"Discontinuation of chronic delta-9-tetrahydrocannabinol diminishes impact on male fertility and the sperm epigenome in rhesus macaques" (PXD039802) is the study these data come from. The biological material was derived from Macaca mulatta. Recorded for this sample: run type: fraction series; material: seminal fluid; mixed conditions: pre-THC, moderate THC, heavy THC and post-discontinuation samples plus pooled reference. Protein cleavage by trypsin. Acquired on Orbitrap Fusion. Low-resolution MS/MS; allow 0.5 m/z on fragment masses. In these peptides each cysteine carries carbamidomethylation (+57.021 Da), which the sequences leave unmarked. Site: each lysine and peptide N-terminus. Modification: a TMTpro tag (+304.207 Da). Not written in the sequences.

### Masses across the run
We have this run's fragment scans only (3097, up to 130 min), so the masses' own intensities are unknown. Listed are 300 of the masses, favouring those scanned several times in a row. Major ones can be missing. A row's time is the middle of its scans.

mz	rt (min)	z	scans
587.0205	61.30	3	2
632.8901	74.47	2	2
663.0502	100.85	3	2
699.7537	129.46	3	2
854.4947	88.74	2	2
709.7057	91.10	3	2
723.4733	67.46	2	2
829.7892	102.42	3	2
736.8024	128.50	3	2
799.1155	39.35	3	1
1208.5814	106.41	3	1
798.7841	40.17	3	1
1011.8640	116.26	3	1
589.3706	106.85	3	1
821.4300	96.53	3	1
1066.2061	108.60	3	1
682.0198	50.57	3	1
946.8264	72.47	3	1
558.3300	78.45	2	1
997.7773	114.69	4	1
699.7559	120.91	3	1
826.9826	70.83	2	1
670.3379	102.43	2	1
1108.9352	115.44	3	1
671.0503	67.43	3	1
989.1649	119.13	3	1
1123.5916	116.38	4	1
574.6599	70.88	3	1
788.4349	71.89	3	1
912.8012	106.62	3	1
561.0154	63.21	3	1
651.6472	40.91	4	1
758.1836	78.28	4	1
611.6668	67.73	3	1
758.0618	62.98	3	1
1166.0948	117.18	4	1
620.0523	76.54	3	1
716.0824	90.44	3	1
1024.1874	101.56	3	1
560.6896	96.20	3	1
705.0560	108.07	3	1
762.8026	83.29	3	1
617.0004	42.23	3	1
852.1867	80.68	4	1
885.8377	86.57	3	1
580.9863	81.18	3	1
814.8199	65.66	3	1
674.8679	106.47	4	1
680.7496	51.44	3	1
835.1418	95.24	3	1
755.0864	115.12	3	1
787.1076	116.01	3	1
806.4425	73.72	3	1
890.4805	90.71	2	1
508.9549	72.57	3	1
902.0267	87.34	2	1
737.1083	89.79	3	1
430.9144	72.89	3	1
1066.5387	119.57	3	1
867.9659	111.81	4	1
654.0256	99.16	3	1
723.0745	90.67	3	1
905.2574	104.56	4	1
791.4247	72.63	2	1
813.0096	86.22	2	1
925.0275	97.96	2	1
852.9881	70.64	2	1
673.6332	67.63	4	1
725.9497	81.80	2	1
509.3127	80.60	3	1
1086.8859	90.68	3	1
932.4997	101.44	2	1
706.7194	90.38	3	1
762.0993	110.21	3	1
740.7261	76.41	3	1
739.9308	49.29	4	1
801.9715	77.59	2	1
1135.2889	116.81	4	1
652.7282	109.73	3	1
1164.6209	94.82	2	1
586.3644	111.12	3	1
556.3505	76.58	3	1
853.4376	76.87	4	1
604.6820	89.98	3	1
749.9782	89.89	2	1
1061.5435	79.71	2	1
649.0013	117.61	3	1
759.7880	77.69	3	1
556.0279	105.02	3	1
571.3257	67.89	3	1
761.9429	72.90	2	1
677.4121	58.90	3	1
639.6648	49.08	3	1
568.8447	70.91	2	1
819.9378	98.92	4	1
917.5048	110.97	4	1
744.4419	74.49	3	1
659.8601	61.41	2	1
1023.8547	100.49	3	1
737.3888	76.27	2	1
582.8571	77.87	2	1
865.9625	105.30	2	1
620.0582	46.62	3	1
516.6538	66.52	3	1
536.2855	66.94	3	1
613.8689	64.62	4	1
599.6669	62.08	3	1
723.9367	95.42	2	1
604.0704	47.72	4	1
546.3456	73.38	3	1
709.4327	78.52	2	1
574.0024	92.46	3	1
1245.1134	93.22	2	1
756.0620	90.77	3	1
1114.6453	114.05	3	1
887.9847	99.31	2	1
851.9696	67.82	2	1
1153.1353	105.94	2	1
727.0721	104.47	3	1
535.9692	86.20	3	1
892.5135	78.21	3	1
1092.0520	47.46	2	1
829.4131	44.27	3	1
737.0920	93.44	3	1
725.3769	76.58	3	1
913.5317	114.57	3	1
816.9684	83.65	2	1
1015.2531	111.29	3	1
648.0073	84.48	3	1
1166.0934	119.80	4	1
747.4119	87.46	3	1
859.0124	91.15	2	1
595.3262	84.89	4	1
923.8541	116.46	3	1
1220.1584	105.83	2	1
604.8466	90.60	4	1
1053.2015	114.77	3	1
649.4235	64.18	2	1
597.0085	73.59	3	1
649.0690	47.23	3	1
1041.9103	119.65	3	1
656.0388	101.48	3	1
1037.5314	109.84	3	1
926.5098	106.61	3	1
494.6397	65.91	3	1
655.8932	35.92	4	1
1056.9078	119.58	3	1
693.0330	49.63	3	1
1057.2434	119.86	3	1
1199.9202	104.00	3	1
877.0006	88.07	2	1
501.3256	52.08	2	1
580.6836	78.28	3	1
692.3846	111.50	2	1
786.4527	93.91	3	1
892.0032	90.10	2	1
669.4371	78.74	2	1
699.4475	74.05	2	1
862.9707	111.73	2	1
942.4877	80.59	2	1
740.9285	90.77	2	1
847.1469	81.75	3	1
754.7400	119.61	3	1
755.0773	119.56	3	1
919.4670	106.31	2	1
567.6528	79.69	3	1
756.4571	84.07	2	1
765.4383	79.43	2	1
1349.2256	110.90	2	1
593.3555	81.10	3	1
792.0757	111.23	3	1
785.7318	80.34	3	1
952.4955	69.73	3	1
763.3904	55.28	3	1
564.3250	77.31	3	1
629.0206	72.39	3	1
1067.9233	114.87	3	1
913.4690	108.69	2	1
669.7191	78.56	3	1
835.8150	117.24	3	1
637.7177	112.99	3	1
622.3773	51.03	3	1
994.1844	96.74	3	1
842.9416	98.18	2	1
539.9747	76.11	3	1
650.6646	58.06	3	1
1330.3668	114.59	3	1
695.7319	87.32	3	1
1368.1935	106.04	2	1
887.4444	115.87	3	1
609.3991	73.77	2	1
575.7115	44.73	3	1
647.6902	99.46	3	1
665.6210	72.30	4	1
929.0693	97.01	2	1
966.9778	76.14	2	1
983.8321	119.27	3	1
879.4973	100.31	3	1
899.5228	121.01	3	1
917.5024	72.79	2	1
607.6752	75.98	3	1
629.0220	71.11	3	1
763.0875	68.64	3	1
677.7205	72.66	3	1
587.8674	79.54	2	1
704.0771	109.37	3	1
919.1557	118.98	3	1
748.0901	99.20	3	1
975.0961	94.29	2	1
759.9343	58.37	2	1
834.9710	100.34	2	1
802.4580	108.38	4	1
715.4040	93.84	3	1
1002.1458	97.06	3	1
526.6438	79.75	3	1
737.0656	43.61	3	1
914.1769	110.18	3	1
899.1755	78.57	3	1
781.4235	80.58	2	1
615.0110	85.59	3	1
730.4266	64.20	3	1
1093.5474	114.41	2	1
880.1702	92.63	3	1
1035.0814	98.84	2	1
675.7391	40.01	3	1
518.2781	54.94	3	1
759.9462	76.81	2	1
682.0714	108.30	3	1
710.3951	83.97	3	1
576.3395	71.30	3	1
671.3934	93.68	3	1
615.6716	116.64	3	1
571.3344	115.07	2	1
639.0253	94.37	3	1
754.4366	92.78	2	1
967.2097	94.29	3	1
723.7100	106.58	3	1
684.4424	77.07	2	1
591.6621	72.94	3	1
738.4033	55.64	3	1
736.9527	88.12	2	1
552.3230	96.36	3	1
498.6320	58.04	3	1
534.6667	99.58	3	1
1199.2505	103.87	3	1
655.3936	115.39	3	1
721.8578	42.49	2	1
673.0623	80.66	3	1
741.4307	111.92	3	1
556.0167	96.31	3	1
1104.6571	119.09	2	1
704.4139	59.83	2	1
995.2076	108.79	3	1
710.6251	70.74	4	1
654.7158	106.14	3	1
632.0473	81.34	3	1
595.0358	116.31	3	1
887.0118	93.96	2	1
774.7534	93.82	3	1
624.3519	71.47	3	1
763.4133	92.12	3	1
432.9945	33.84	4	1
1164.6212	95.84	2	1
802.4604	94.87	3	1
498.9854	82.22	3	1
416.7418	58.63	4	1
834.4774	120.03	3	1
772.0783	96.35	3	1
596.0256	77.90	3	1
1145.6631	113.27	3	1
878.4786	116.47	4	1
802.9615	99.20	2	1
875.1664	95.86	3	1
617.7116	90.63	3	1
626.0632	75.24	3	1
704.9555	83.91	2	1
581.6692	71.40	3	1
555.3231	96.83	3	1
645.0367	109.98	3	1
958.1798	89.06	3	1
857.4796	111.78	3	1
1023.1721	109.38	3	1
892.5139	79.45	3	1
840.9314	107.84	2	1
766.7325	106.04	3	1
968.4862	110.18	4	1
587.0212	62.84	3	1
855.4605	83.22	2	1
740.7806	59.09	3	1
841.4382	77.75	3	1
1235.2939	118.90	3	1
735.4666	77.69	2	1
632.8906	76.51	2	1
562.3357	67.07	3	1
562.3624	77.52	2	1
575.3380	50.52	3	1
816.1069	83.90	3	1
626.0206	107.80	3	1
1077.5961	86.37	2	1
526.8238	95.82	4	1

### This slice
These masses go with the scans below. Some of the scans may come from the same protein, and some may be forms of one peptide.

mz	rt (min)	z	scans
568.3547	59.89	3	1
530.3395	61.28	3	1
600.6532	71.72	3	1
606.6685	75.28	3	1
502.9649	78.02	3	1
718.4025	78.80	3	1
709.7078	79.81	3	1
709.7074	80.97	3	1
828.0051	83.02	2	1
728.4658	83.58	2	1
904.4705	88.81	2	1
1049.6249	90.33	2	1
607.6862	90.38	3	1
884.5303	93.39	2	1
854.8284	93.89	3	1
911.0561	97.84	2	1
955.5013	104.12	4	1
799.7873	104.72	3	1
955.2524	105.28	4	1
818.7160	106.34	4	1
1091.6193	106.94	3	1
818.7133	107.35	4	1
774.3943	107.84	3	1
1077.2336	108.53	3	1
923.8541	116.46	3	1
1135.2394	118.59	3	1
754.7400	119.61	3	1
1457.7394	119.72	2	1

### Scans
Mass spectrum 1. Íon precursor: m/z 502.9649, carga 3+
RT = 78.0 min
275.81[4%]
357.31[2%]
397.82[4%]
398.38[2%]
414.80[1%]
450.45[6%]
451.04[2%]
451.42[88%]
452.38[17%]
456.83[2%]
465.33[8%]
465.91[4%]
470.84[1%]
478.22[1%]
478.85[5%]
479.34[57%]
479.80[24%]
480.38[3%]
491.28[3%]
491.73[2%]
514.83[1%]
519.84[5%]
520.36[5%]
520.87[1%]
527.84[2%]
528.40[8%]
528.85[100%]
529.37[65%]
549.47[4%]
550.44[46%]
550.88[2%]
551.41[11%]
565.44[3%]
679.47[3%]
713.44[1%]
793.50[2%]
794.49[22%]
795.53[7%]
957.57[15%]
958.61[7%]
Fragment assignments: y1 +K = 451.42; y2 +V = 550.44; y2(2+) = 275.81; y3(2+) +Y = 357.31; y6(2+) +IND = 528.40; b2 +FI = 565.44; b3 +N = 679.47; b4 +D = 794.49; b4(2+) = 397.82; b5 +Y = 957.57; b5(2+) = 479.34; b4 M+1 = 795.53; b5 M+1 = 958.61
Proposed peptide: FINDYVK
Posterior probability: 99%
Runners-up: n/a
Protein: Serpin domain-containing protein (EGK_18506, A0A5K1UMZ5)

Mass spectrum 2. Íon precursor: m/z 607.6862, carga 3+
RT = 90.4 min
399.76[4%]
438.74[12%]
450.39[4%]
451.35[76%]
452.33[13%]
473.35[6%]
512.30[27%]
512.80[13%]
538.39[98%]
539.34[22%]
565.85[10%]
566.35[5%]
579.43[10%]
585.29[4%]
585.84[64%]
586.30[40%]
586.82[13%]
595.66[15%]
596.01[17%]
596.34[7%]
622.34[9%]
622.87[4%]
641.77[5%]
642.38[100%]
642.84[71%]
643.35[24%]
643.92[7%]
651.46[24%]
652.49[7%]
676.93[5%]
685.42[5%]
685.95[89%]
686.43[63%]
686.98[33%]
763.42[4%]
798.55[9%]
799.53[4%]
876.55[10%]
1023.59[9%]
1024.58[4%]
Fragment assignments: y1 +K = 451.35; y2 +S = 538.39; y3 +I = 651.46; y4 +F = 798.55; y4(2+) = 399.76; y5(2+) +F = 473.35; b4 = 763.42; b5 +I = 876.55; b5(2+) = 438.74; b6 +F = 1023.59; b6(2+) = 512.30; b7(2+) +F = 585.84; b8(2+) +I = 642.38; b9(2+) +S = 685.95; b9-H2O(2+) = 676.93; y1 M+1 = 452.33; y2 M+1 = 539.34; y3 M+1 = 652.49; y4 M+1 = 799.53; b6 M+1 = 1024.58
Proposed peptide: DTQNIFFISK
Posterior probability: 99%
Runners-up: n/a
Protein: Serpin domain-containing protein (EGK_18506, A0A5K1UMZ5)

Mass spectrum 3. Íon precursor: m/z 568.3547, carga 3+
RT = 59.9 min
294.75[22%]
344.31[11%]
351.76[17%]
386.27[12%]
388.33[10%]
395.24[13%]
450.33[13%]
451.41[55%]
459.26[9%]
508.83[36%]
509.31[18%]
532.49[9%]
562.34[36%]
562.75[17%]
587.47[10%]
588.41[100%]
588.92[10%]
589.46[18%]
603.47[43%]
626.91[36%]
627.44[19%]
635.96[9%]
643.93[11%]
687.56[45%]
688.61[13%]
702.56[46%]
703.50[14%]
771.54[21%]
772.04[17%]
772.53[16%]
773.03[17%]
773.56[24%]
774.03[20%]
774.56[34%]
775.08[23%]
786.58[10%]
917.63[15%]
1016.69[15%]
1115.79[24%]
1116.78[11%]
Fragment assignments: y1 +K = 451.41; y2 +H = 588.41; y2(2+) = 294.75; y3 +V = 687.56; y3(2+) = 344.31; y4 +V = 786.58; b2 +NL = 532.49; b3 +A = 603.47; b4 +V = 702.56; b5(2+) +S = 395.24; b6 +Q = 917.63; b6(2+) = 459.26; b7 +V = 1016.69; b7(2+) = 508.83; b8 +V = 1115.79; b9(2+) +H = 626.91; b5-H2O = 771.54; b6-H2O(2+) = 450.33; prec-H2O(3+) = 562.34; y3 M+1 = 688.61; b4 M+1 = 703.50; b8 M+1 = 1116.78
Proposed peptide: NLAVSQVVHK
Posterior probability: 99%
Runners-up: n/a
Protein: Serpin domain-containing protein (EGK_18506, A0A5K1UMZ5)

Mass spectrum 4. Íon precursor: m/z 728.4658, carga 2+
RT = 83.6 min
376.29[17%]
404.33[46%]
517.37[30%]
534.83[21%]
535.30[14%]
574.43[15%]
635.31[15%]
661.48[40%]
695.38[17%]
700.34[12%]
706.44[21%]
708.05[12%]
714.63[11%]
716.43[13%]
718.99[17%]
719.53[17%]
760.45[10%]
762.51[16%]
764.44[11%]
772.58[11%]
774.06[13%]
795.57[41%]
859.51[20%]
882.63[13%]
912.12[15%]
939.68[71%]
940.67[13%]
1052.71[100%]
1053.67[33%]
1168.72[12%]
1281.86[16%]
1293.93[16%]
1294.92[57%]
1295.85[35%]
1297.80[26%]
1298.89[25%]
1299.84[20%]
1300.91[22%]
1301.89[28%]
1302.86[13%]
Fragment assignments: y7 = 795.57; y8 +S = 882.63; y9 +G = 939.68; y10 +L = 1052.71; b1 +V = 404.33; b2 +L = 517.37; b3 +G = 574.43; b4 +S = 661.48; b6 +PT = 859.51; b9 +PLV = 1168.72; b10 +L = 1281.86; a1 = 376.29; prec-H2O(2+) = 719.53; y9 M+1 = 940.67; y10 M+1 = 1053.67
Proposed peptide: VLGSPTPLVLR
Posterior probability: 99%
Runners-up: n/a
Protein: Contactin 3 (CNTN3, F7HRQ9)

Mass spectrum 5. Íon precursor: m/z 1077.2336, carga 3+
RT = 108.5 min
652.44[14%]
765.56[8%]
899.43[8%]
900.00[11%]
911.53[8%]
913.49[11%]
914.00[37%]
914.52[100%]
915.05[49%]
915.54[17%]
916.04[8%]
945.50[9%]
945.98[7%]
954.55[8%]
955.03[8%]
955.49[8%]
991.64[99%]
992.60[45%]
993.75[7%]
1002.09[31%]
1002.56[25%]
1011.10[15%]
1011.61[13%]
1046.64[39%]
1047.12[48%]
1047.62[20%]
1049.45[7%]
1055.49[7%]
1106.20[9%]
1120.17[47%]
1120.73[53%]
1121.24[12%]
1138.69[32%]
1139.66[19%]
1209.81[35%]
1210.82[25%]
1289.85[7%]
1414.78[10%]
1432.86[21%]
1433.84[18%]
Fragment assignments: y3 +SNK = 652.44; y4 +L = 765.56; y6 +PE = 991.64; y7 +F = 1138.69; y8 +A = 1209.81; y13(2+) = 899.43; y21(3+) = 914.00; b5 = 955.49; b9 = 1432.86; b13(2+) = 954.55; b14(2+) +I = 1011.10; b15(2+) +A = 1046.64; b16(2+) +F = 1120.17; b19(2+) +PEL = 1289.85; b9-H2O = 1414.78; b13-H2O(2+) = 945.50; b14-H2O(2+) = 1002.09; y6 M+1 = 992.60; y7 M+1 = 1139.66; y8 M+1 = 1210.82; b9 M+1 = 1433.84
Proposed peptide: WHIVDDQSFPYQSIAFPELSNK
Posterior probability: 90%
Runners-up: n/a
Protein: Beta-hexosaminidase (HEXB, A0A5F7ZGX4)

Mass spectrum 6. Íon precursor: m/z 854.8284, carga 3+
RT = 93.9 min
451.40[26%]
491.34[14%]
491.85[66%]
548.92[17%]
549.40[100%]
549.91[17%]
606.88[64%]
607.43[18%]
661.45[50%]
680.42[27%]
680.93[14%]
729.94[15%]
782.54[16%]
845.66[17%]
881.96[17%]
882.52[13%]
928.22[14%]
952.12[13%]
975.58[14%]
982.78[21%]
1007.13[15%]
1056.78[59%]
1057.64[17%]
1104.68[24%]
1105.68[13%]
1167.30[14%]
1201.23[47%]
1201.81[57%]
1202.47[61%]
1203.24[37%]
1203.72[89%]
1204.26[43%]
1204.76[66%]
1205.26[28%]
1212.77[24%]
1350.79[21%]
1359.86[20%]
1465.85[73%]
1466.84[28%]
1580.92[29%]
Fragment assignments: y1 +K = 451.40; y3 +KV = 982.78; y3(2+) = 491.85; y4(2+) +D = 549.40; y5 +D = 1212.77; y5(2+) = 606.88; y6 +F = 1359.86; y6(2+) = 680.42; y7(2+) +V = 729.94; b4 = 661.45; b6 +WQ = 975.58; b7 +E = 1104.68; b8 +V = 1203.72; b9 +F = 1350.79; b10 +D = 1465.85; b11 +D = 1580.92; b12(2+) +K = 1007.13; b13(2+) +V = 1056.78; b7 M+1 = 1105.68; b10 M+1 = 1466.84
Proposed peptide: GSIVWQEVFDDKVK
Posterior probability: 99%
Runners-up: n/a
Protein: Beta-hexosaminidase (HEXB, A0A5F7ZGX4)

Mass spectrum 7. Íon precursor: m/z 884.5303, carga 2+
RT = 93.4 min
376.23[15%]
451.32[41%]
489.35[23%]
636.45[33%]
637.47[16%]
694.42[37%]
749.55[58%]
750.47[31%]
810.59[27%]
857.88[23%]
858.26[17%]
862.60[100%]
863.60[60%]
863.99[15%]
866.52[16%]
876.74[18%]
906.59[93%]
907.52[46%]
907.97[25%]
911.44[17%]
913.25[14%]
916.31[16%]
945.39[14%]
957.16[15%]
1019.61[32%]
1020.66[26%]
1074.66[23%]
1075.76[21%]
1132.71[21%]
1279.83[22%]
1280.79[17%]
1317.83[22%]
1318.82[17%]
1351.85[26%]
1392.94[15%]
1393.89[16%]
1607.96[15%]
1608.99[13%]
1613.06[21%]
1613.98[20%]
Fragment assignments: y1 +K = 451.32; y3 +QD = 694.42; y5 +PD = 906.59; y6 +L = 1019.61; y7 +I = 1132.71; y8 +F = 1279.83; y9 +L = 1392.94; b1 +A = 376.23; b2 +L = 489.35; b3 +F = 636.45; b4 +I = 749.55; b5 +L = 862.60; b7 +PD = 1074.66; b9 +QD = 1317.83; b3 M+1 = 637.47; b4 M+1 = 750.47; b5 M+1 = 863.60; y5 M+1 = 907.52; y6 M+1 = 1020.66; y8 M+1 = 1280.79; b9 M+1 = 1318.82; y9 M+1 = 1393.89
Proposed peptide: ALFILPDQDK
Posterior probability: 99%
Runners-up: n/a
Protein: Serpin domain-containing protein (EGK_18506, A0A5K1UMZ5)

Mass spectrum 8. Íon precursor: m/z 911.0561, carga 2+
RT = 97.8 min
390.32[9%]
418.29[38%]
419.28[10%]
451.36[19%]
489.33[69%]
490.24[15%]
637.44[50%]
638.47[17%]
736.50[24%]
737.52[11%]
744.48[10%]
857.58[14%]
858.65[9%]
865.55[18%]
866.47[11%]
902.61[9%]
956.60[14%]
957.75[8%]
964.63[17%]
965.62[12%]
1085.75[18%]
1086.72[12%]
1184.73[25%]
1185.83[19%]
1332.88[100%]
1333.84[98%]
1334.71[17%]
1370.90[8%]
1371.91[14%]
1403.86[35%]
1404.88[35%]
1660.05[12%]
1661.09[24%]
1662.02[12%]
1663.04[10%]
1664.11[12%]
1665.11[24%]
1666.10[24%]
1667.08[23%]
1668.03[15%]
Fragment assignments: y1 +K = 451.36; y2 +W = 637.44; y3 +V = 736.50; y4 +E = 865.55; y5 +V = 964.63; y9 = 1332.88; y10 +A = 1403.86; b1 +L = 418.29; b2 +A = 489.33; b5 +PGT = 744.48; b6 +I = 857.58; b7 +V = 956.60; b8 +E = 1085.75; b9 +V = 1184.73; b10 +W = 1370.90; a1 = 390.32; b1 M+1 = 419.28; b2 M+1 = 490.24; y2 M+1 = 638.47; y3 M+1 = 737.52; b6 M+1 = 858.65; y4 M+1 = 866.47; b7 M+1 = 957.75; y5 M+1 = 965.62; b8 M+1 = 1086.72; b9 M+1 = 1185.83; y9 M+1 = 1333.84; y10 M+1 = 1404.88
Proposed peptide: LAPGTIVEVWK
Posterior probability: 99%
Runners-up: n/a
Protein: Beta-hexosaminidase (HEXB, A0A5F7ZGX4)

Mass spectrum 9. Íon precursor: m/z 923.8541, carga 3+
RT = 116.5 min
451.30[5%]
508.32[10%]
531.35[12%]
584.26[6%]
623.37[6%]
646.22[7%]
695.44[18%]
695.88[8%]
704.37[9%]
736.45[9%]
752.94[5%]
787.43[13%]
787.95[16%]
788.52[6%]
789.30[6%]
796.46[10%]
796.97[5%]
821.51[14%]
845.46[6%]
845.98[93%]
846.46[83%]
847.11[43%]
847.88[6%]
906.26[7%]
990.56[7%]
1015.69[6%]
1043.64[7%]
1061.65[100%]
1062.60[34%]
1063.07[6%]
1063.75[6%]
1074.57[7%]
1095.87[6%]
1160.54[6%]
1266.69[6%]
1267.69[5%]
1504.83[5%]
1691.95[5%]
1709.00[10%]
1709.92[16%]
Fragment assignments: y1 +K = 451.30; y2 +G = 508.32; y3 +D = 623.37; y4 +I = 736.45; y7 +PEV = 1061.65; y7(2+) = 531.35; y13(2+) = 845.98; b10(2+) = 704.37; b13 +TTV = 1709.00; y7-H2O = 1043.64; b10-H2O(2+) = 695.44; b12-H2O(2+) = 796.46; b13-NH3 = 1691.95; y7 M+1 = 1062.60
Proposed peptide: TPFSVGWQTVTTVPEVIDGK
Posterior probability: 90%
Runners-up: n/a
Protein: Contactin 3 (CNTN3, F7HRQ9)

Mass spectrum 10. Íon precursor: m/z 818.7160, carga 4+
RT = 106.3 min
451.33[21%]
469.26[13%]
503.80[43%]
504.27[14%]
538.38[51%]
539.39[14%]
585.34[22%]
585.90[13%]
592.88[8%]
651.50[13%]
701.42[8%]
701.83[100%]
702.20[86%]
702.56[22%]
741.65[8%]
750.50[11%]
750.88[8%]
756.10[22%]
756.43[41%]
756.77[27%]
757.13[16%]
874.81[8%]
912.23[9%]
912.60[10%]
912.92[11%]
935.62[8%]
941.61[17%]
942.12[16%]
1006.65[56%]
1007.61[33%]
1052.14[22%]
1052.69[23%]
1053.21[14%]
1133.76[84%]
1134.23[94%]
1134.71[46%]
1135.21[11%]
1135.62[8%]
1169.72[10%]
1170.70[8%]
Fragment assignments: y1 +K = 451.33; y2 +S = 538.38; y3 +L = 651.50; y6 +PEE = 1006.65; y6(2+) = 503.80; y7 +Y = 1169.72; y7(2+) = 585.34; b9(2+) = 592.88; b14(2+) = 1052.14; b15(2+) +Y = 1133.76; y2 M+1 = 539.39; y6 M+1 = 1007.61; y7 M+1 = 1170.70
Proposed peptide: LAPGTIVEVWKDNAYPEELSK
Posterior probability: 90%
Runners-up: n/a
Protein: Beta-hexosaminidase (HEXB, A0A5F7ZGX4)

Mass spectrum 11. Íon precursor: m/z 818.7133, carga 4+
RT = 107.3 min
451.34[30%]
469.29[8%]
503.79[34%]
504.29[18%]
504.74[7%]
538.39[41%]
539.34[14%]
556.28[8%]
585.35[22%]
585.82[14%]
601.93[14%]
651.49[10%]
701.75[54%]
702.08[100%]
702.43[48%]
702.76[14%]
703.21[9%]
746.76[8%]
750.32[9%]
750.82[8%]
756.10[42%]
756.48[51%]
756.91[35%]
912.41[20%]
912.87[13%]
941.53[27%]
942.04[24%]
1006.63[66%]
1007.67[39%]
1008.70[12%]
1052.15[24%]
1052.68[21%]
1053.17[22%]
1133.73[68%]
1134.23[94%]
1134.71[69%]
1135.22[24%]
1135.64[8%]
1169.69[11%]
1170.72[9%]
The same precursor as scan 10. The peaks in common include scan 10's b15(2+), y1, y2, y3, y6, y6(2+), y7 and y7(2+).
Fragment assignments: y1 +K = 451.34; y2 +S = 538.39; y3 +L = 651.49; y6 +PEE = 1006.63; y6(2+) = 503.79; y7 +Y = 1169.69; y7(2+) = 585.35; b14(2+) = 1052.15; b15(2+) +Y = 1133.73; y2 M+1 = 539.34; y6 M+1 = 1007.67; y7 M+1 = 1170.72
Proposed peptide: LAPGTIVEVWKDNAYPEELSK
Posterior probability: 90%
Runners-up: n/a
Protein: Beta-hexosaminidase (HEXB, A0A5F7ZGX4)

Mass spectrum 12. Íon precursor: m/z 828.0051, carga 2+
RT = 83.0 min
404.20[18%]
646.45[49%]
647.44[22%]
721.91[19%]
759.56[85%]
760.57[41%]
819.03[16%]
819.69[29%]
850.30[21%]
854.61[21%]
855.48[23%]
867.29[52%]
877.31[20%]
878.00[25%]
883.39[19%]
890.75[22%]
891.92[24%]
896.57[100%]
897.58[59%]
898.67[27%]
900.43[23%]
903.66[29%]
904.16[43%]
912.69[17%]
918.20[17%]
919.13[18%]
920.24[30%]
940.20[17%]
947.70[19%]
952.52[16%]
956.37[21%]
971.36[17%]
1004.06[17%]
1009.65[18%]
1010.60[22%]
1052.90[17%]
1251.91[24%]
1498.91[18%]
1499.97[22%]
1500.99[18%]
Fragment assignments: y5 = 896.57; y6 +L = 1009.65; y8 +LE = 1251.91; b1 +V = 404.20; b3 +LE = 646.45; b4 +L = 759.56; prec-H2O(2+) = 819.03; b3 M+1 = 647.44; b4 M+1 = 760.57; y5 M+1 = 897.58
Proposed peptide: VLELPYQGK
Posterior probability: 90%
Runners-up: n/a
Protein: Serpin family B member 1 (SERPINB1, A0A5F8AVB2)

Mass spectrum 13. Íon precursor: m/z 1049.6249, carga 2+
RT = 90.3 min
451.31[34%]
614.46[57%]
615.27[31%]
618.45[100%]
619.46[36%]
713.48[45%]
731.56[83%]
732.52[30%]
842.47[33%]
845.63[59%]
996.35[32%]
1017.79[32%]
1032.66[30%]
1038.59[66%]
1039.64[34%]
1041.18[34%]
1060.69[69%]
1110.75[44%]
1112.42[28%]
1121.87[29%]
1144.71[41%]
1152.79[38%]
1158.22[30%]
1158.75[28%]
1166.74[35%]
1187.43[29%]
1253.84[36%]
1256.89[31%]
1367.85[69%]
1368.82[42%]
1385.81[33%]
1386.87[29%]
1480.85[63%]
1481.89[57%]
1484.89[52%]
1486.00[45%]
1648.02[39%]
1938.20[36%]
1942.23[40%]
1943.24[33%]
Fragment assignments: y1 +K = 451.31; y2 +Y = 614.46; y3 +V = 713.48; y4 +E = 842.47; y6 +PV = 1038.59; y7 +N = 1152.79; y8 +T = 1253.84; y9 +N = 1367.85; y10 +I = 1480.85; b3 +SLI = 618.45; b4 +I = 731.56; b5 +N = 845.63; b7 +TN = 1060.69; b9 +PV = 1256.89; b10 +E = 1385.81; b11 +V = 1484.89; b12 +Y = 1648.02; b3 M+1 = 619.46; b4 M+1 = 732.52; y6 M+1 = 1039.64; y9 M+1 = 1368.82; b10 M+1 = 1386.87; y10 M+1 = 1481.89; b11 M+1 = 1486.00
Proposed peptide: SLIINTNPVEVYK
Posterior probability: 99%
Runners-up: n/a
Protein: IQ motif containing GTPase activating protein 2 (IQGAP2, A0A5F7ZIQ2)

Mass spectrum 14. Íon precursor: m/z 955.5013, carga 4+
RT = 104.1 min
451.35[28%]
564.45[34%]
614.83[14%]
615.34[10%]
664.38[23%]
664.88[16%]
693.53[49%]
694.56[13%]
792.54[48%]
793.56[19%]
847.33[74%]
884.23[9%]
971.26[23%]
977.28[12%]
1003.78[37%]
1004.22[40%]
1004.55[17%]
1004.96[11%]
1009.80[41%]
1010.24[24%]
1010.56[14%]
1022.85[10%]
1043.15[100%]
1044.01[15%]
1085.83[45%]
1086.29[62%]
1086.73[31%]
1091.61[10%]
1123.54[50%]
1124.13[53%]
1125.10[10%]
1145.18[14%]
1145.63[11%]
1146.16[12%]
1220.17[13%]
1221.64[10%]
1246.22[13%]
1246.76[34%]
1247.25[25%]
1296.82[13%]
Fragment assignments: y1 +K = 451.35; y2 +L = 564.45; y3 +E = 693.53; y4 +V = 792.54; y16(2+) = 1145.18; y18(2+) +TT = 1246.22; b7 = 1091.61; b8(2+) +H = 614.83; b9(2+) +V = 664.38; b23(3+) = 1009.80; b25(3+) +VE = 1085.83; b26(3+) +L = 1123.54; y8-H2O = 1221.64; y3 M+1 = 694.56; y4 M+1 = 793.56
Proposed peptide: VPMMSLQHVTTPYFRDEELSCTVVELK isolated at M+1
Posterior probability: 85%
Runners-up: n/a
Protein: Serpin domain-containing protein (EGK_18506, A0A5K1UMZ5)

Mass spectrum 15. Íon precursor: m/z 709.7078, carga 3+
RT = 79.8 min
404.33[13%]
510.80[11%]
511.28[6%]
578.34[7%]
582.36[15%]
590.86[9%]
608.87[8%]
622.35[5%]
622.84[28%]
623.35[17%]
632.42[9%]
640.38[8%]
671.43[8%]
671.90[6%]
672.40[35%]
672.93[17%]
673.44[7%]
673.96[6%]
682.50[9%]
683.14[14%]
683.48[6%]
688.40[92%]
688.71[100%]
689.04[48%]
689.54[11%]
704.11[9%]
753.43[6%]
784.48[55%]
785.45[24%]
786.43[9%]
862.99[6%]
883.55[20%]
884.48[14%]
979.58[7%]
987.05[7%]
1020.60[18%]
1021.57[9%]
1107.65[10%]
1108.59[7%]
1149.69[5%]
Fragment assignments: y4 = 582.36; y6 +TT = 784.48; y7 +V = 883.55; y8 +H = 1020.60; y8(2+) = 510.80; b1 +V = 404.33; b3 +PM = 632.42; b6 +M[Oxidation]SL = 979.58; b7 +Q = 1107.65; b9(2+) +HV = 672.40; prec-H2O(3+) = 704.11; y6 M+1 = 785.45; y7 M+1 = 884.48; y8 M+1 = 1021.57; b7 M+1 = 1108.59
Proposed peptide: VPMM[Oxidation]SLQHVTTPYFR
Posterior probability: 85%
Runners-up: VPM[Oxidation]MSLQHVTTPYFR (prob. 10%)
Same sequence; the site is what is uncertain.
Protein: Serpin domain-containing protein (EGK_18506, A0A5K1UMZ5)

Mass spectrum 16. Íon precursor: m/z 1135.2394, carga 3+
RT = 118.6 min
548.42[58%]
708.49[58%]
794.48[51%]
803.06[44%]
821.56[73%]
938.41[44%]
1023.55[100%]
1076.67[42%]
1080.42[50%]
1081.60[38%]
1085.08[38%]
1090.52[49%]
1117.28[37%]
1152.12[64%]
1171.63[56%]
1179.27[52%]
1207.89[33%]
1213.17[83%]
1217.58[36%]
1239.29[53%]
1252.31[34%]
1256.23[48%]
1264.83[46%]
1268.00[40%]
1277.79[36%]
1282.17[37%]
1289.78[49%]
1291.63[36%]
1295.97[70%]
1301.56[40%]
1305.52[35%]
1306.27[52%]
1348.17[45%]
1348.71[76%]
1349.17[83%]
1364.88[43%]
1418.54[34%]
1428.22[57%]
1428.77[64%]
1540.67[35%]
Fragment assignments: y2 +PK = 548.42; y3 +C = 708.49; y4 +I = 821.56; y6 +SD = 1023.55; y10 = 1540.67; b21(2+) = 1291.63; b22(2+) +I = 1348.17; b23(2+) +C = 1428.22
Proposed peptide: AIHYALDCCGLAGGVEQFISDICPK isolated at M+1
Posterior probability: 55%
Runners-up: n/a
Protein: Tetraspanin (CD9, F7GKZ6), if the peptide is right

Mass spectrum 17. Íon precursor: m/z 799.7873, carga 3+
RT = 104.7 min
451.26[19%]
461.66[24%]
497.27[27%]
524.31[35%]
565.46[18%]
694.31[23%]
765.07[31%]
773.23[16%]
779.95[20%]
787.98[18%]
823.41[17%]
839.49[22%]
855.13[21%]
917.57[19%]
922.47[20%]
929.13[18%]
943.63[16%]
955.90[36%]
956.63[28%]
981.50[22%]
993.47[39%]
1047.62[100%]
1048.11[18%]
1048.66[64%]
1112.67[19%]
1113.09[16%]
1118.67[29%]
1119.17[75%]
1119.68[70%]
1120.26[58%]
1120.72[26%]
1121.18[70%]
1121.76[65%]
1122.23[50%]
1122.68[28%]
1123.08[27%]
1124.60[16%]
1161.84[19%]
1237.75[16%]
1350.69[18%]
Fragment assignments: y6 = 1047.62; y6(2+) = 524.31; y14(2+) = 981.50; b2 +ME = 565.46; b3 +E = 694.31; b5 +VE = 922.47; b6 +A = 993.47; b6(2+) = 497.27; b7 +M = 1124.60; b8 +L = 1237.75; b9 +L = 1350.69; b12(2+) +PET = 839.49; b11-H2O(2+) = 779.95
Proposed peptide: MEEVEAMLLPETLKR
Posterior probability: 98%
Runners-up: n/a
Protein: Serpin domain-containing protein (EGK_18506, A0A5K1UMZ5)

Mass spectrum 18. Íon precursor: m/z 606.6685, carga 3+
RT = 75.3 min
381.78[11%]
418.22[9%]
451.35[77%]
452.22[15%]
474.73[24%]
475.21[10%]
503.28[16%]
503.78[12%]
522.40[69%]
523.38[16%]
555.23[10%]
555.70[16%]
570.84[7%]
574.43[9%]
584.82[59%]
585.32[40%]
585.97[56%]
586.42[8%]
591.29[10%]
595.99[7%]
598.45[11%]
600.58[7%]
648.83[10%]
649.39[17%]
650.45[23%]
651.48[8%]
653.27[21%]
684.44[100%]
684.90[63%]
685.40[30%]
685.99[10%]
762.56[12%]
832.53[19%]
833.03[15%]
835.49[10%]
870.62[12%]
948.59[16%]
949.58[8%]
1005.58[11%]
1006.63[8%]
Fragment assignments: y1 +K = 451.35; y2 +A = 522.40; y3 +Q = 650.45; y5 +GY = 870.62; b3 +SCP = 649.39; b4 +W = 835.49; b5 +L = 948.59; b5(2+) = 474.73; b6 +G = 1005.58; b6(2+) = 503.28; b7(2+) +Y = 584.82; b8(2+) +Q = 648.83; b9(2+) +A = 684.44; y1 M+1 = 452.22; y2 M+1 = 523.38; y3 M+1 = 651.48; b5 M+1 = 949.58; b6 M+1 = 1006.63
Proposed peptide: SCPWLGYQAK
Posterior probability: 99%
Runners-up: n/a
Protein: Lipase I (LIPI, A0A1D5QVU5)

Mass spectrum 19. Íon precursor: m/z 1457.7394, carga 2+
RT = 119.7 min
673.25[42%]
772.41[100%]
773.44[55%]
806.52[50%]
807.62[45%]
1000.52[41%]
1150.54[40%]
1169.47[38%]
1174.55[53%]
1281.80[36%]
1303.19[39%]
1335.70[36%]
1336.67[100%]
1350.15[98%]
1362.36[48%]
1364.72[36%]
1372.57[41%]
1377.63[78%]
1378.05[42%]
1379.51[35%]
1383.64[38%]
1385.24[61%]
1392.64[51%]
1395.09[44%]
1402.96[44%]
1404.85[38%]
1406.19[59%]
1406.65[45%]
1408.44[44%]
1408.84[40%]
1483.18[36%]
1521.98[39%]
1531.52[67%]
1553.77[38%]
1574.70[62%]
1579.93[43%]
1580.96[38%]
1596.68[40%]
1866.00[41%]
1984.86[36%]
Fragment assignments: y7 = 772.41; y12 = 1335.70; y13 +W = 1521.98; y16 +ACL = 1866.00; b4 = 806.52; b11 = 1579.93; y7 M+1 = 773.44; b11 M+1 = 1580.96
Proposed peptide: QLFIGGEACLWGEYVDATNLTPR
Posterior probability: 60%
Runners-up: n/a
Protein: Beta-hexosaminidase (HEXB, A0A5F7ZGX4), if the peptide is right

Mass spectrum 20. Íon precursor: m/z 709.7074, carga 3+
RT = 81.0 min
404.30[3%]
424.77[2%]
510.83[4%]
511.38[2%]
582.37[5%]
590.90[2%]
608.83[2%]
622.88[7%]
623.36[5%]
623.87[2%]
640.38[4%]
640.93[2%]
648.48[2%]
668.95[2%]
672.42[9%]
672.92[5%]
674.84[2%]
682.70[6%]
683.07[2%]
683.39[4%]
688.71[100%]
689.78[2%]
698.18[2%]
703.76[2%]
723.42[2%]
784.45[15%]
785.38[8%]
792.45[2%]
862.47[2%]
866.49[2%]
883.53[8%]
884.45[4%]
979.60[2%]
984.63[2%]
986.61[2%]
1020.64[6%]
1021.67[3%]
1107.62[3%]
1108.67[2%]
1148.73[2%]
Same precursor as scan 15. A modification may sit on another residue here, which would move the fragments between the two sites. Recurring here: that scan's b6, b7, b9(2+), y4, y6, y7, y8 and y8(2+).
Fragment assignments: y4 = 582.37; y5 +T = 683.39; y6 +T = 784.45; y7 +V = 883.53; y8 +H = 1020.64; y8(2+) = 510.83; b1 +V = 404.30; b3 +PM[Oxidation] = 648.48; b6 +MSL = 979.60; b7 +Q = 1107.62; b9(2+) +HV = 672.42; prec-H2O(3+) = 703.76; y6 M+1 = 785.38; y7 M+1 = 884.45; y8 M+1 = 1021.67; b7 M+1 = 1108.67
Proposed peptide: VPM[Oxidation]MSLQHVTTPYFR
Posterior probability: 80%
Runners-up: VPMM[Oxidation]SLQHVTTPYFR (prob. 20%)
Same sequence; the site is what is uncertain.
Protein: Serpin domain-containing protein (EGK_18506, A0A5K1UMZ5)

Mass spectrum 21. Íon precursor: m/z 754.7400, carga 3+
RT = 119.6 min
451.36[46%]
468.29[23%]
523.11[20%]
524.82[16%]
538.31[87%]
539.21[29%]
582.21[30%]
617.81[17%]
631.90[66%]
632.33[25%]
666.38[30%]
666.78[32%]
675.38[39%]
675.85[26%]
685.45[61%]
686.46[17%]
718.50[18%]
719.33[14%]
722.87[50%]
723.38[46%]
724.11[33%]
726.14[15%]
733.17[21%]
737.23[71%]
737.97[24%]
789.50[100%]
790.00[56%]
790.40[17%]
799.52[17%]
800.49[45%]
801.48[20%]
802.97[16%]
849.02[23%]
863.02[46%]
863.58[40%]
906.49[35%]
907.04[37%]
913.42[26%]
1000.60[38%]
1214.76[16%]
Fragment assignments: y1 +K = 451.36; y2 +S = 538.31; y3 +F = 685.45; y4 +D = 800.49; y5 +L = 913.42; y6 +S = 1000.60; y8 +DV = 1214.76; y10(2+) +HL = 733.17; b5(2+) = 468.29; b6(2+) +L = 524.82; b7(2+) +D = 582.21; b8(2+) +V = 631.90; b9(2+) +S = 675.38; b11(2+) +LD = 789.50; b12(2+) +F = 863.02; b13(2+) +S = 906.49; b9-H2O(2+) = 666.38; b10-H2O(2+) = 722.87; y2 M+1 = 539.21; y3 M+1 = 686.46; y4 M+1 = 801.48
Proposed peptide: CLGYHLDVSLDFSK
Posterior probability: 99%
Runners-up: n/a
Protein: Complement component C9 (C9, F7GRY2)

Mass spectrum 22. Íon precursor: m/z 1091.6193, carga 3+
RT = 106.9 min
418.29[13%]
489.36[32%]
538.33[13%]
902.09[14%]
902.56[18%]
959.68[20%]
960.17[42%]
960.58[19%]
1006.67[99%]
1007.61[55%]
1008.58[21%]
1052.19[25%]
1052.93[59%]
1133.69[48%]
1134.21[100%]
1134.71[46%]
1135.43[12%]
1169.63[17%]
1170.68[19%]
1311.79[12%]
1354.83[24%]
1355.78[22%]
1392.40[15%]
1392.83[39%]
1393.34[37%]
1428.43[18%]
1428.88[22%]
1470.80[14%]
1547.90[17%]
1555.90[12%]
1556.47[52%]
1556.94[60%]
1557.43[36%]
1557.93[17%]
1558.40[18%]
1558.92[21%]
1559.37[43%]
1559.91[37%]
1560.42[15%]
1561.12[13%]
Relative to scan 10, this peptide measures about 1.00 Da heavier. Recurring here: scan 10's b15(2+), y2, y6 and y7.
Fragment assignments: y2 +SK = 538.33; y6 = 1006.67; y7 +Y = 1169.63; y10 +DN[Deamidated]A = 1470.80; y19(2+) = 1392.83; y20(2+) +A = 1428.43; b1 +L = 418.29; b2 +A = 489.36; b11(2+) = 902.09; b12(2+) +D = 959.68; b14(2+) +N[Deamidated]A = 1052.93; b15(2+) +Y = 1134.21; b18(2+) +PEE = 1311.79; y6 M+1 = 1007.61
Proposed peptide: LAPGTIVEVWKDN[Deamidated]AYPEELSK
Posterior probability: 65%
Runners-up: n/a
Protein: Beta-hexosaminidase (HEXB, A0A5F7ZGX4), if the peptide is right

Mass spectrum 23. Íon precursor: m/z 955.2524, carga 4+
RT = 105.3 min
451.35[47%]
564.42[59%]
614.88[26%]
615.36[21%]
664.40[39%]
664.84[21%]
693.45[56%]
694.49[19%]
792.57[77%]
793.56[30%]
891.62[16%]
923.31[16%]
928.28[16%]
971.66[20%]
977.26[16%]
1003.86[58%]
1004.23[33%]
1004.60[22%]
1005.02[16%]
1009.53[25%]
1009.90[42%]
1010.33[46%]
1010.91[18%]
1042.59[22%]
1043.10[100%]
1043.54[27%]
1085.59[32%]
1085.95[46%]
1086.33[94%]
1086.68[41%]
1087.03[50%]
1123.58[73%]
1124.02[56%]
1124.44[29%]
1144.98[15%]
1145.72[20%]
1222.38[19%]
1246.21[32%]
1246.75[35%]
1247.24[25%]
Fragment assignments: y1 +K = 451.35; y2 +L = 564.42; y3 +E = 693.45; y4 +V = 792.57; y5 +V = 891.62; y16(2+) = 1144.98; y18(2+) +TT = 1246.21; b8(2+) = 614.88; b9(2+) +V = 664.40; b23(3+) = 1009.90; b24(3+) +V = 1042.59; b25(3+) +E = 1085.95; b26(3+) +L = 1123.58; y3 M+1 = 694.49; y4 M+1 = 793.56
Proposed peptide: VPMMSLQHVTTPYFRDEELSCTVVELK
Posterior probability: 90%
Runners-up: n/a
Protein: Serpin domain-containing protein (EGK_18506, A0A5K1UMZ5)

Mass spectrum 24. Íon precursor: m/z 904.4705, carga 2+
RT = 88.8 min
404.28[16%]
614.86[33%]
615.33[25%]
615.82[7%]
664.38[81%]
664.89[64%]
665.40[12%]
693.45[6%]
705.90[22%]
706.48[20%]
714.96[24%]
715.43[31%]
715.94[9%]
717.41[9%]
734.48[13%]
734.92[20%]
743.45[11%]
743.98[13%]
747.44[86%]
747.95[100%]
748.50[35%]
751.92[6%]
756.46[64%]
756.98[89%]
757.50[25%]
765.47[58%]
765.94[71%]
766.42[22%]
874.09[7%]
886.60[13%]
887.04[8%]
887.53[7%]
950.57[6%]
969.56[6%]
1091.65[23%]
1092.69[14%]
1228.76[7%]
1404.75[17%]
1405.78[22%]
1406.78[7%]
Fragment assignments: y6 = 717.41; y12 = 1404.75; b1 +V = 404.28; b7 = 1091.65; b8 +H = 1228.76; b8(2+) = 614.86; b9(2+) +V = 664.38; b10(2+) +T = 714.96; b11(2+) +T = 765.47; b7 M+1 = 1092.69
Proposed peptide: VPMMSLQHVTTPY
Posterior probability: 95%
Runners-up: n/a
Protein: Serpin domain-containing protein (EGK_18506, A0A5K1UMZ5)

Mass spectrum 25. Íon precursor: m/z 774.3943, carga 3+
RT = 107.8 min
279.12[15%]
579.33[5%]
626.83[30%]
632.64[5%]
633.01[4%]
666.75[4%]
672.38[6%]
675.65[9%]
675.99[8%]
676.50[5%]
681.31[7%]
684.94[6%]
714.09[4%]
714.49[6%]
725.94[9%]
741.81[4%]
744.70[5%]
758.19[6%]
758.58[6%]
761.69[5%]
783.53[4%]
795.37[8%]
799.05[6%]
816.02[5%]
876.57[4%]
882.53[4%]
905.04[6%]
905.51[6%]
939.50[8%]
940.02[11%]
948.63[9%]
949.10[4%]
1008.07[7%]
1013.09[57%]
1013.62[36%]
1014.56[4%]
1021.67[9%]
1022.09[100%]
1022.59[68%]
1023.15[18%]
Fragment assignments: y2 +PY = 279.12; b9(2+) = 725.94; b10(2+) +D = 783.53; b12(2+) +DQ = 905.04; b13(2+) +S = 948.63; b14(2+) +F = 1022.09; b13-H2O(3+) = 626.83; b14-H2O(2+) = 1013.09
Proposed peptide: FNVLHWHIVDDQSFPY
Posterior probability: 60%
Runners-up: n/a
Protein: Beta-hexosaminidase (HEXB, A0A5F7ZGX4), if the peptide is right

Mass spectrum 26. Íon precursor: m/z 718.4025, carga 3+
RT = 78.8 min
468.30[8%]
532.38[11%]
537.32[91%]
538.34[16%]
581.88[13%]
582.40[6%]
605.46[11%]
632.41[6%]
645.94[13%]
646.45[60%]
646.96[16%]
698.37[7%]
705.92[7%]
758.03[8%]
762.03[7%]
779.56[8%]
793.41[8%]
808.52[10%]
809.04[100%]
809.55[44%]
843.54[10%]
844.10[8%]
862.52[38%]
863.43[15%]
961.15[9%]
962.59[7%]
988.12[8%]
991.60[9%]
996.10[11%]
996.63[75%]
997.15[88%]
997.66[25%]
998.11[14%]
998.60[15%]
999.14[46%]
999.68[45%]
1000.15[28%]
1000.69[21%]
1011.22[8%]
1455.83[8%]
Fragment assignments: y5 = 537.32; y8 +PLD = 862.52; y9 +E = 991.60; y11(2+) +KV = 762.03; y12(2+) +Y = 843.54; b1 +Y = 468.30; b3(2+) +YK = 532.38; b4(2+) +V = 581.88; b5(2+) +E = 646.45; b8(2+) +PLD = 809.04; y5 M+1 = 538.34; y8 M+1 = 863.43
Proposed peptide: YYKVEPLDFGGTR
Posterior probability: 99%
Runners-up: n/a
Protein: Beta-hexosaminidase (HEXB, A0A5F7ZGX4)

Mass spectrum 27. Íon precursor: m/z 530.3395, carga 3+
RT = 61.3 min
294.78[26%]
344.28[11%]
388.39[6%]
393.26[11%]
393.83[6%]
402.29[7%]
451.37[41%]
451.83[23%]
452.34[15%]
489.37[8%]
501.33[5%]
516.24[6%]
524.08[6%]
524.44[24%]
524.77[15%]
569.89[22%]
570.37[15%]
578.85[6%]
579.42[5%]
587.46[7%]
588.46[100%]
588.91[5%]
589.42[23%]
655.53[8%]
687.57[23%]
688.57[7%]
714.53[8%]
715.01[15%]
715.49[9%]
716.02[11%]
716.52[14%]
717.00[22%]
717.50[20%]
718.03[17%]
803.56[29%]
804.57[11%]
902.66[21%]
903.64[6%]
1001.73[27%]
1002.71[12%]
Relative to scan 3, this peptide measures about 114.05 Da lighter. Recurring here: that scan's y1, y3 and y3(2+). Shifted by that mass, divided by the ion's charge: that scan's b3 to 489.37 (b2 here), b6 to 803.56 (b5 here), b6(2+) to 402.29 (b5(2+) here), b7 to 902.66 (b6 here), b7(2+) to 451.83 (b6(2+) here).
Fragment assignments: y1 +K = 451.37; y3 +VH = 687.57; y3(2+) = 344.28; b2 +LA = 489.37; b5 +VSQ = 803.56; b5(2+) = 402.29; b6 +V = 902.66; b6(2+) = 451.83; b8(2+) +VH = 569.89; y2(2+) or b3(2+) = 294.78; y2 or b3 = 588.46; y6 or b7 = 1001.73; prec-H2O(3+) = 524.44; y3 M+1 = 688.57; b5 M+1 = 804.57; b6 M+1 = 903.64
Proposed peptide: LAVSQVVHK
Posterior probability: 99%
Runners-up: n/a
Protein: Serpin domain-containing protein (EGK_18506, A0A5K1UMZ5)

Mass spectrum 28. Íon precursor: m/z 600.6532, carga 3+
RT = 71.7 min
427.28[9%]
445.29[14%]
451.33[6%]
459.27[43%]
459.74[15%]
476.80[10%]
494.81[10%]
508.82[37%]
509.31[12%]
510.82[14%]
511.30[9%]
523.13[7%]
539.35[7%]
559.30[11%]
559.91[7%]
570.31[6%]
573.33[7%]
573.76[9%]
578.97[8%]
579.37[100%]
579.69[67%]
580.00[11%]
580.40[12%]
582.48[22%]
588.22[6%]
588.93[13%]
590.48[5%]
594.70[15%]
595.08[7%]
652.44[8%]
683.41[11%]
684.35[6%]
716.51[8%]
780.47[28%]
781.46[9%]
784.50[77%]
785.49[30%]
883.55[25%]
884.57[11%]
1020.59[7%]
Compared with scan 15, this peptide measures about 327.16 Da lighter. Shared peaks include scan 15's y4, y6, y7, y8 and y8(2+). Moved by the same mass, divided by the ion's charge: scan 15's b6 to 652.44 (b3 here), b7 to 780.47 (b4 here), b9(2+) to 508.82 (b6(2+) here).
Fragment assignments: y4 = 582.48; y5 +T = 683.41; y6 +T = 784.50; y7 +V = 883.55; y8 +H = 1020.59; y8(2+) = 510.82; b2 +M[Oxidation]S = 539.35; b3 +L = 652.44; b4 +Q = 780.47; b5(2+) +H = 459.27; b6(2+) +V = 508.82; b7(2+) +T = 559.30; prec-H2O(3+) = 594.70; y5 M+1 = 684.35; b4 M+1 = 781.46; y6 M+1 = 785.49; y7 M+1 = 884.57
Proposed peptide: M[Oxidation]SLQHVTTPYFR
Posterior probability: 99%
Runners-up: n/a
Protein: Serpin domain-containing protein (EGK_18506, A0A5K1UMZ5)

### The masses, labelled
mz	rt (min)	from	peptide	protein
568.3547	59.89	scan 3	NLAVSQVVHK	Serpin domain-containing protein (A0A5K1UMZ5)
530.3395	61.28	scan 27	LAVSQVVHK	Serpin domain-containing protein (A0A5K1UMZ5)
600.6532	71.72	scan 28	M[Oxidation]SLQHVTTPYFR	Serpin domain-containing protein (A0A5K1UMZ5)
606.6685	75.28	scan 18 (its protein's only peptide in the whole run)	SCPWLGYQAK	LIPI (rests on one peptide)
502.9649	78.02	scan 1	FINDYVK	Serpin domain-containing protein (A0A5K1UMZ5)
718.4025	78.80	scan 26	YYKVEPLDFGGTR	HEXB
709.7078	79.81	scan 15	VPMM[Oxidation]SLQHVTTPYFR (site uncertain)	Serpin domain-containing protein (A0A5K1UMZ5)
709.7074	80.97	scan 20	VPM[Oxidation]MSLQHVTTPYFR (site uncertain)	Serpin domain-containing protein (A0A5K1UMZ5)
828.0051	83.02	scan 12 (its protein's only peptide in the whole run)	VLELPYQGK	SERPINB1 (rests on one peptide)
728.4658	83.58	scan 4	VLGSPTPLVLR	CNTN3
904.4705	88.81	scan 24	VPMMSLQHVTTPY	Serpin domain-containing protein (A0A5K1UMZ5)
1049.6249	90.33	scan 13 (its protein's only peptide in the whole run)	SLIINTNPVEVYK	IQGAP2 (rests on one peptide)
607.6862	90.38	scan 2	DTQNIFFISK	Serpin domain-containing protein (A0A5K1UMZ5)
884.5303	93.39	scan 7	ALFILPDQDK	Serpin domain-containing protein (A0A5K1UMZ5)
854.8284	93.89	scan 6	GSIVWQEVFDDKVK	HEXB
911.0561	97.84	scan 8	LAPGTIVEVWK	HEXB
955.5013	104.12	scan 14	VPMMSLQHVTTPYFRDEELSCTVVELK isolated at M+1	Serpin domain-containing protein (A0A5K1UMZ5)
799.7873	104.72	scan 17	MEEVEAMLLPETLKR	Serpin domain-containing protein (A0A5K1UMZ5)
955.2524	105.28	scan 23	VPMMSLQHVTTPYFRDEELSCTVVELK	Serpin domain-containing protein (A0A5K1UMZ5)
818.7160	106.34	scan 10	LAPGTIVEVWKDNAYPEELSK	HEXB
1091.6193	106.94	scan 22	LAPGTIVEVWKDN[Deamidated]AYPEELSK (uncertain)	HEXB, if the peptide is right
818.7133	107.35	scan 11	LAPGTIVEVWKDNAYPEELSK	HEXB
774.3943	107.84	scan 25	FNVLHWHIVDDQSFPY (uncertain)	HEXB, if the peptide is right
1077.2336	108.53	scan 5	WHIVDDQSFPYQSIAFPELSNK	HEXB
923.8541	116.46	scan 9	TPFSVGWQTVTTVPEVIDGK	CNTN3
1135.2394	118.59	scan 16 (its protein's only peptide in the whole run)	AIHYALDCCGLAGGVEQFISDICPK isolated at M+1 (uncertain)	CD9, if the peptide is right (rests on one peptide)
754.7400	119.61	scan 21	CLGYHLDVSLDFSK	Complement component C9 (F7GRY2)
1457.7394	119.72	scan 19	QLFIGGEACLWGEYVDATNLTPR (uncertain)	HEXB, if the peptide is right

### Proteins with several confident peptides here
- Scans 1, 2, 3, 7, 14, 15, 17, 20, 23, 24, 27 and 28: 10 peptides of Serpin domain-containing protein (EGK_18506, A0A5K1UMZ5). These scans cover residues 204-210, 266-292, 299-323, 376-385 and 432-441 of its 448 residues.
- Scans 4 and 9: 2 peptides of Contactin 3 (CNTN3, F7HRQ9). These scans cover residues 207-217 and 637-656 of its 1028 residues.
- Scans 5, 6, 8, 10, 11 and 26: 5 peptides of Beta-hexosaminidase (HEXB, A0A5F7ZGX4). These scans cover residues 237-258, 402-436 and 464-476 of its 557 residues. Scans 19, 22 and 25 may belong here too.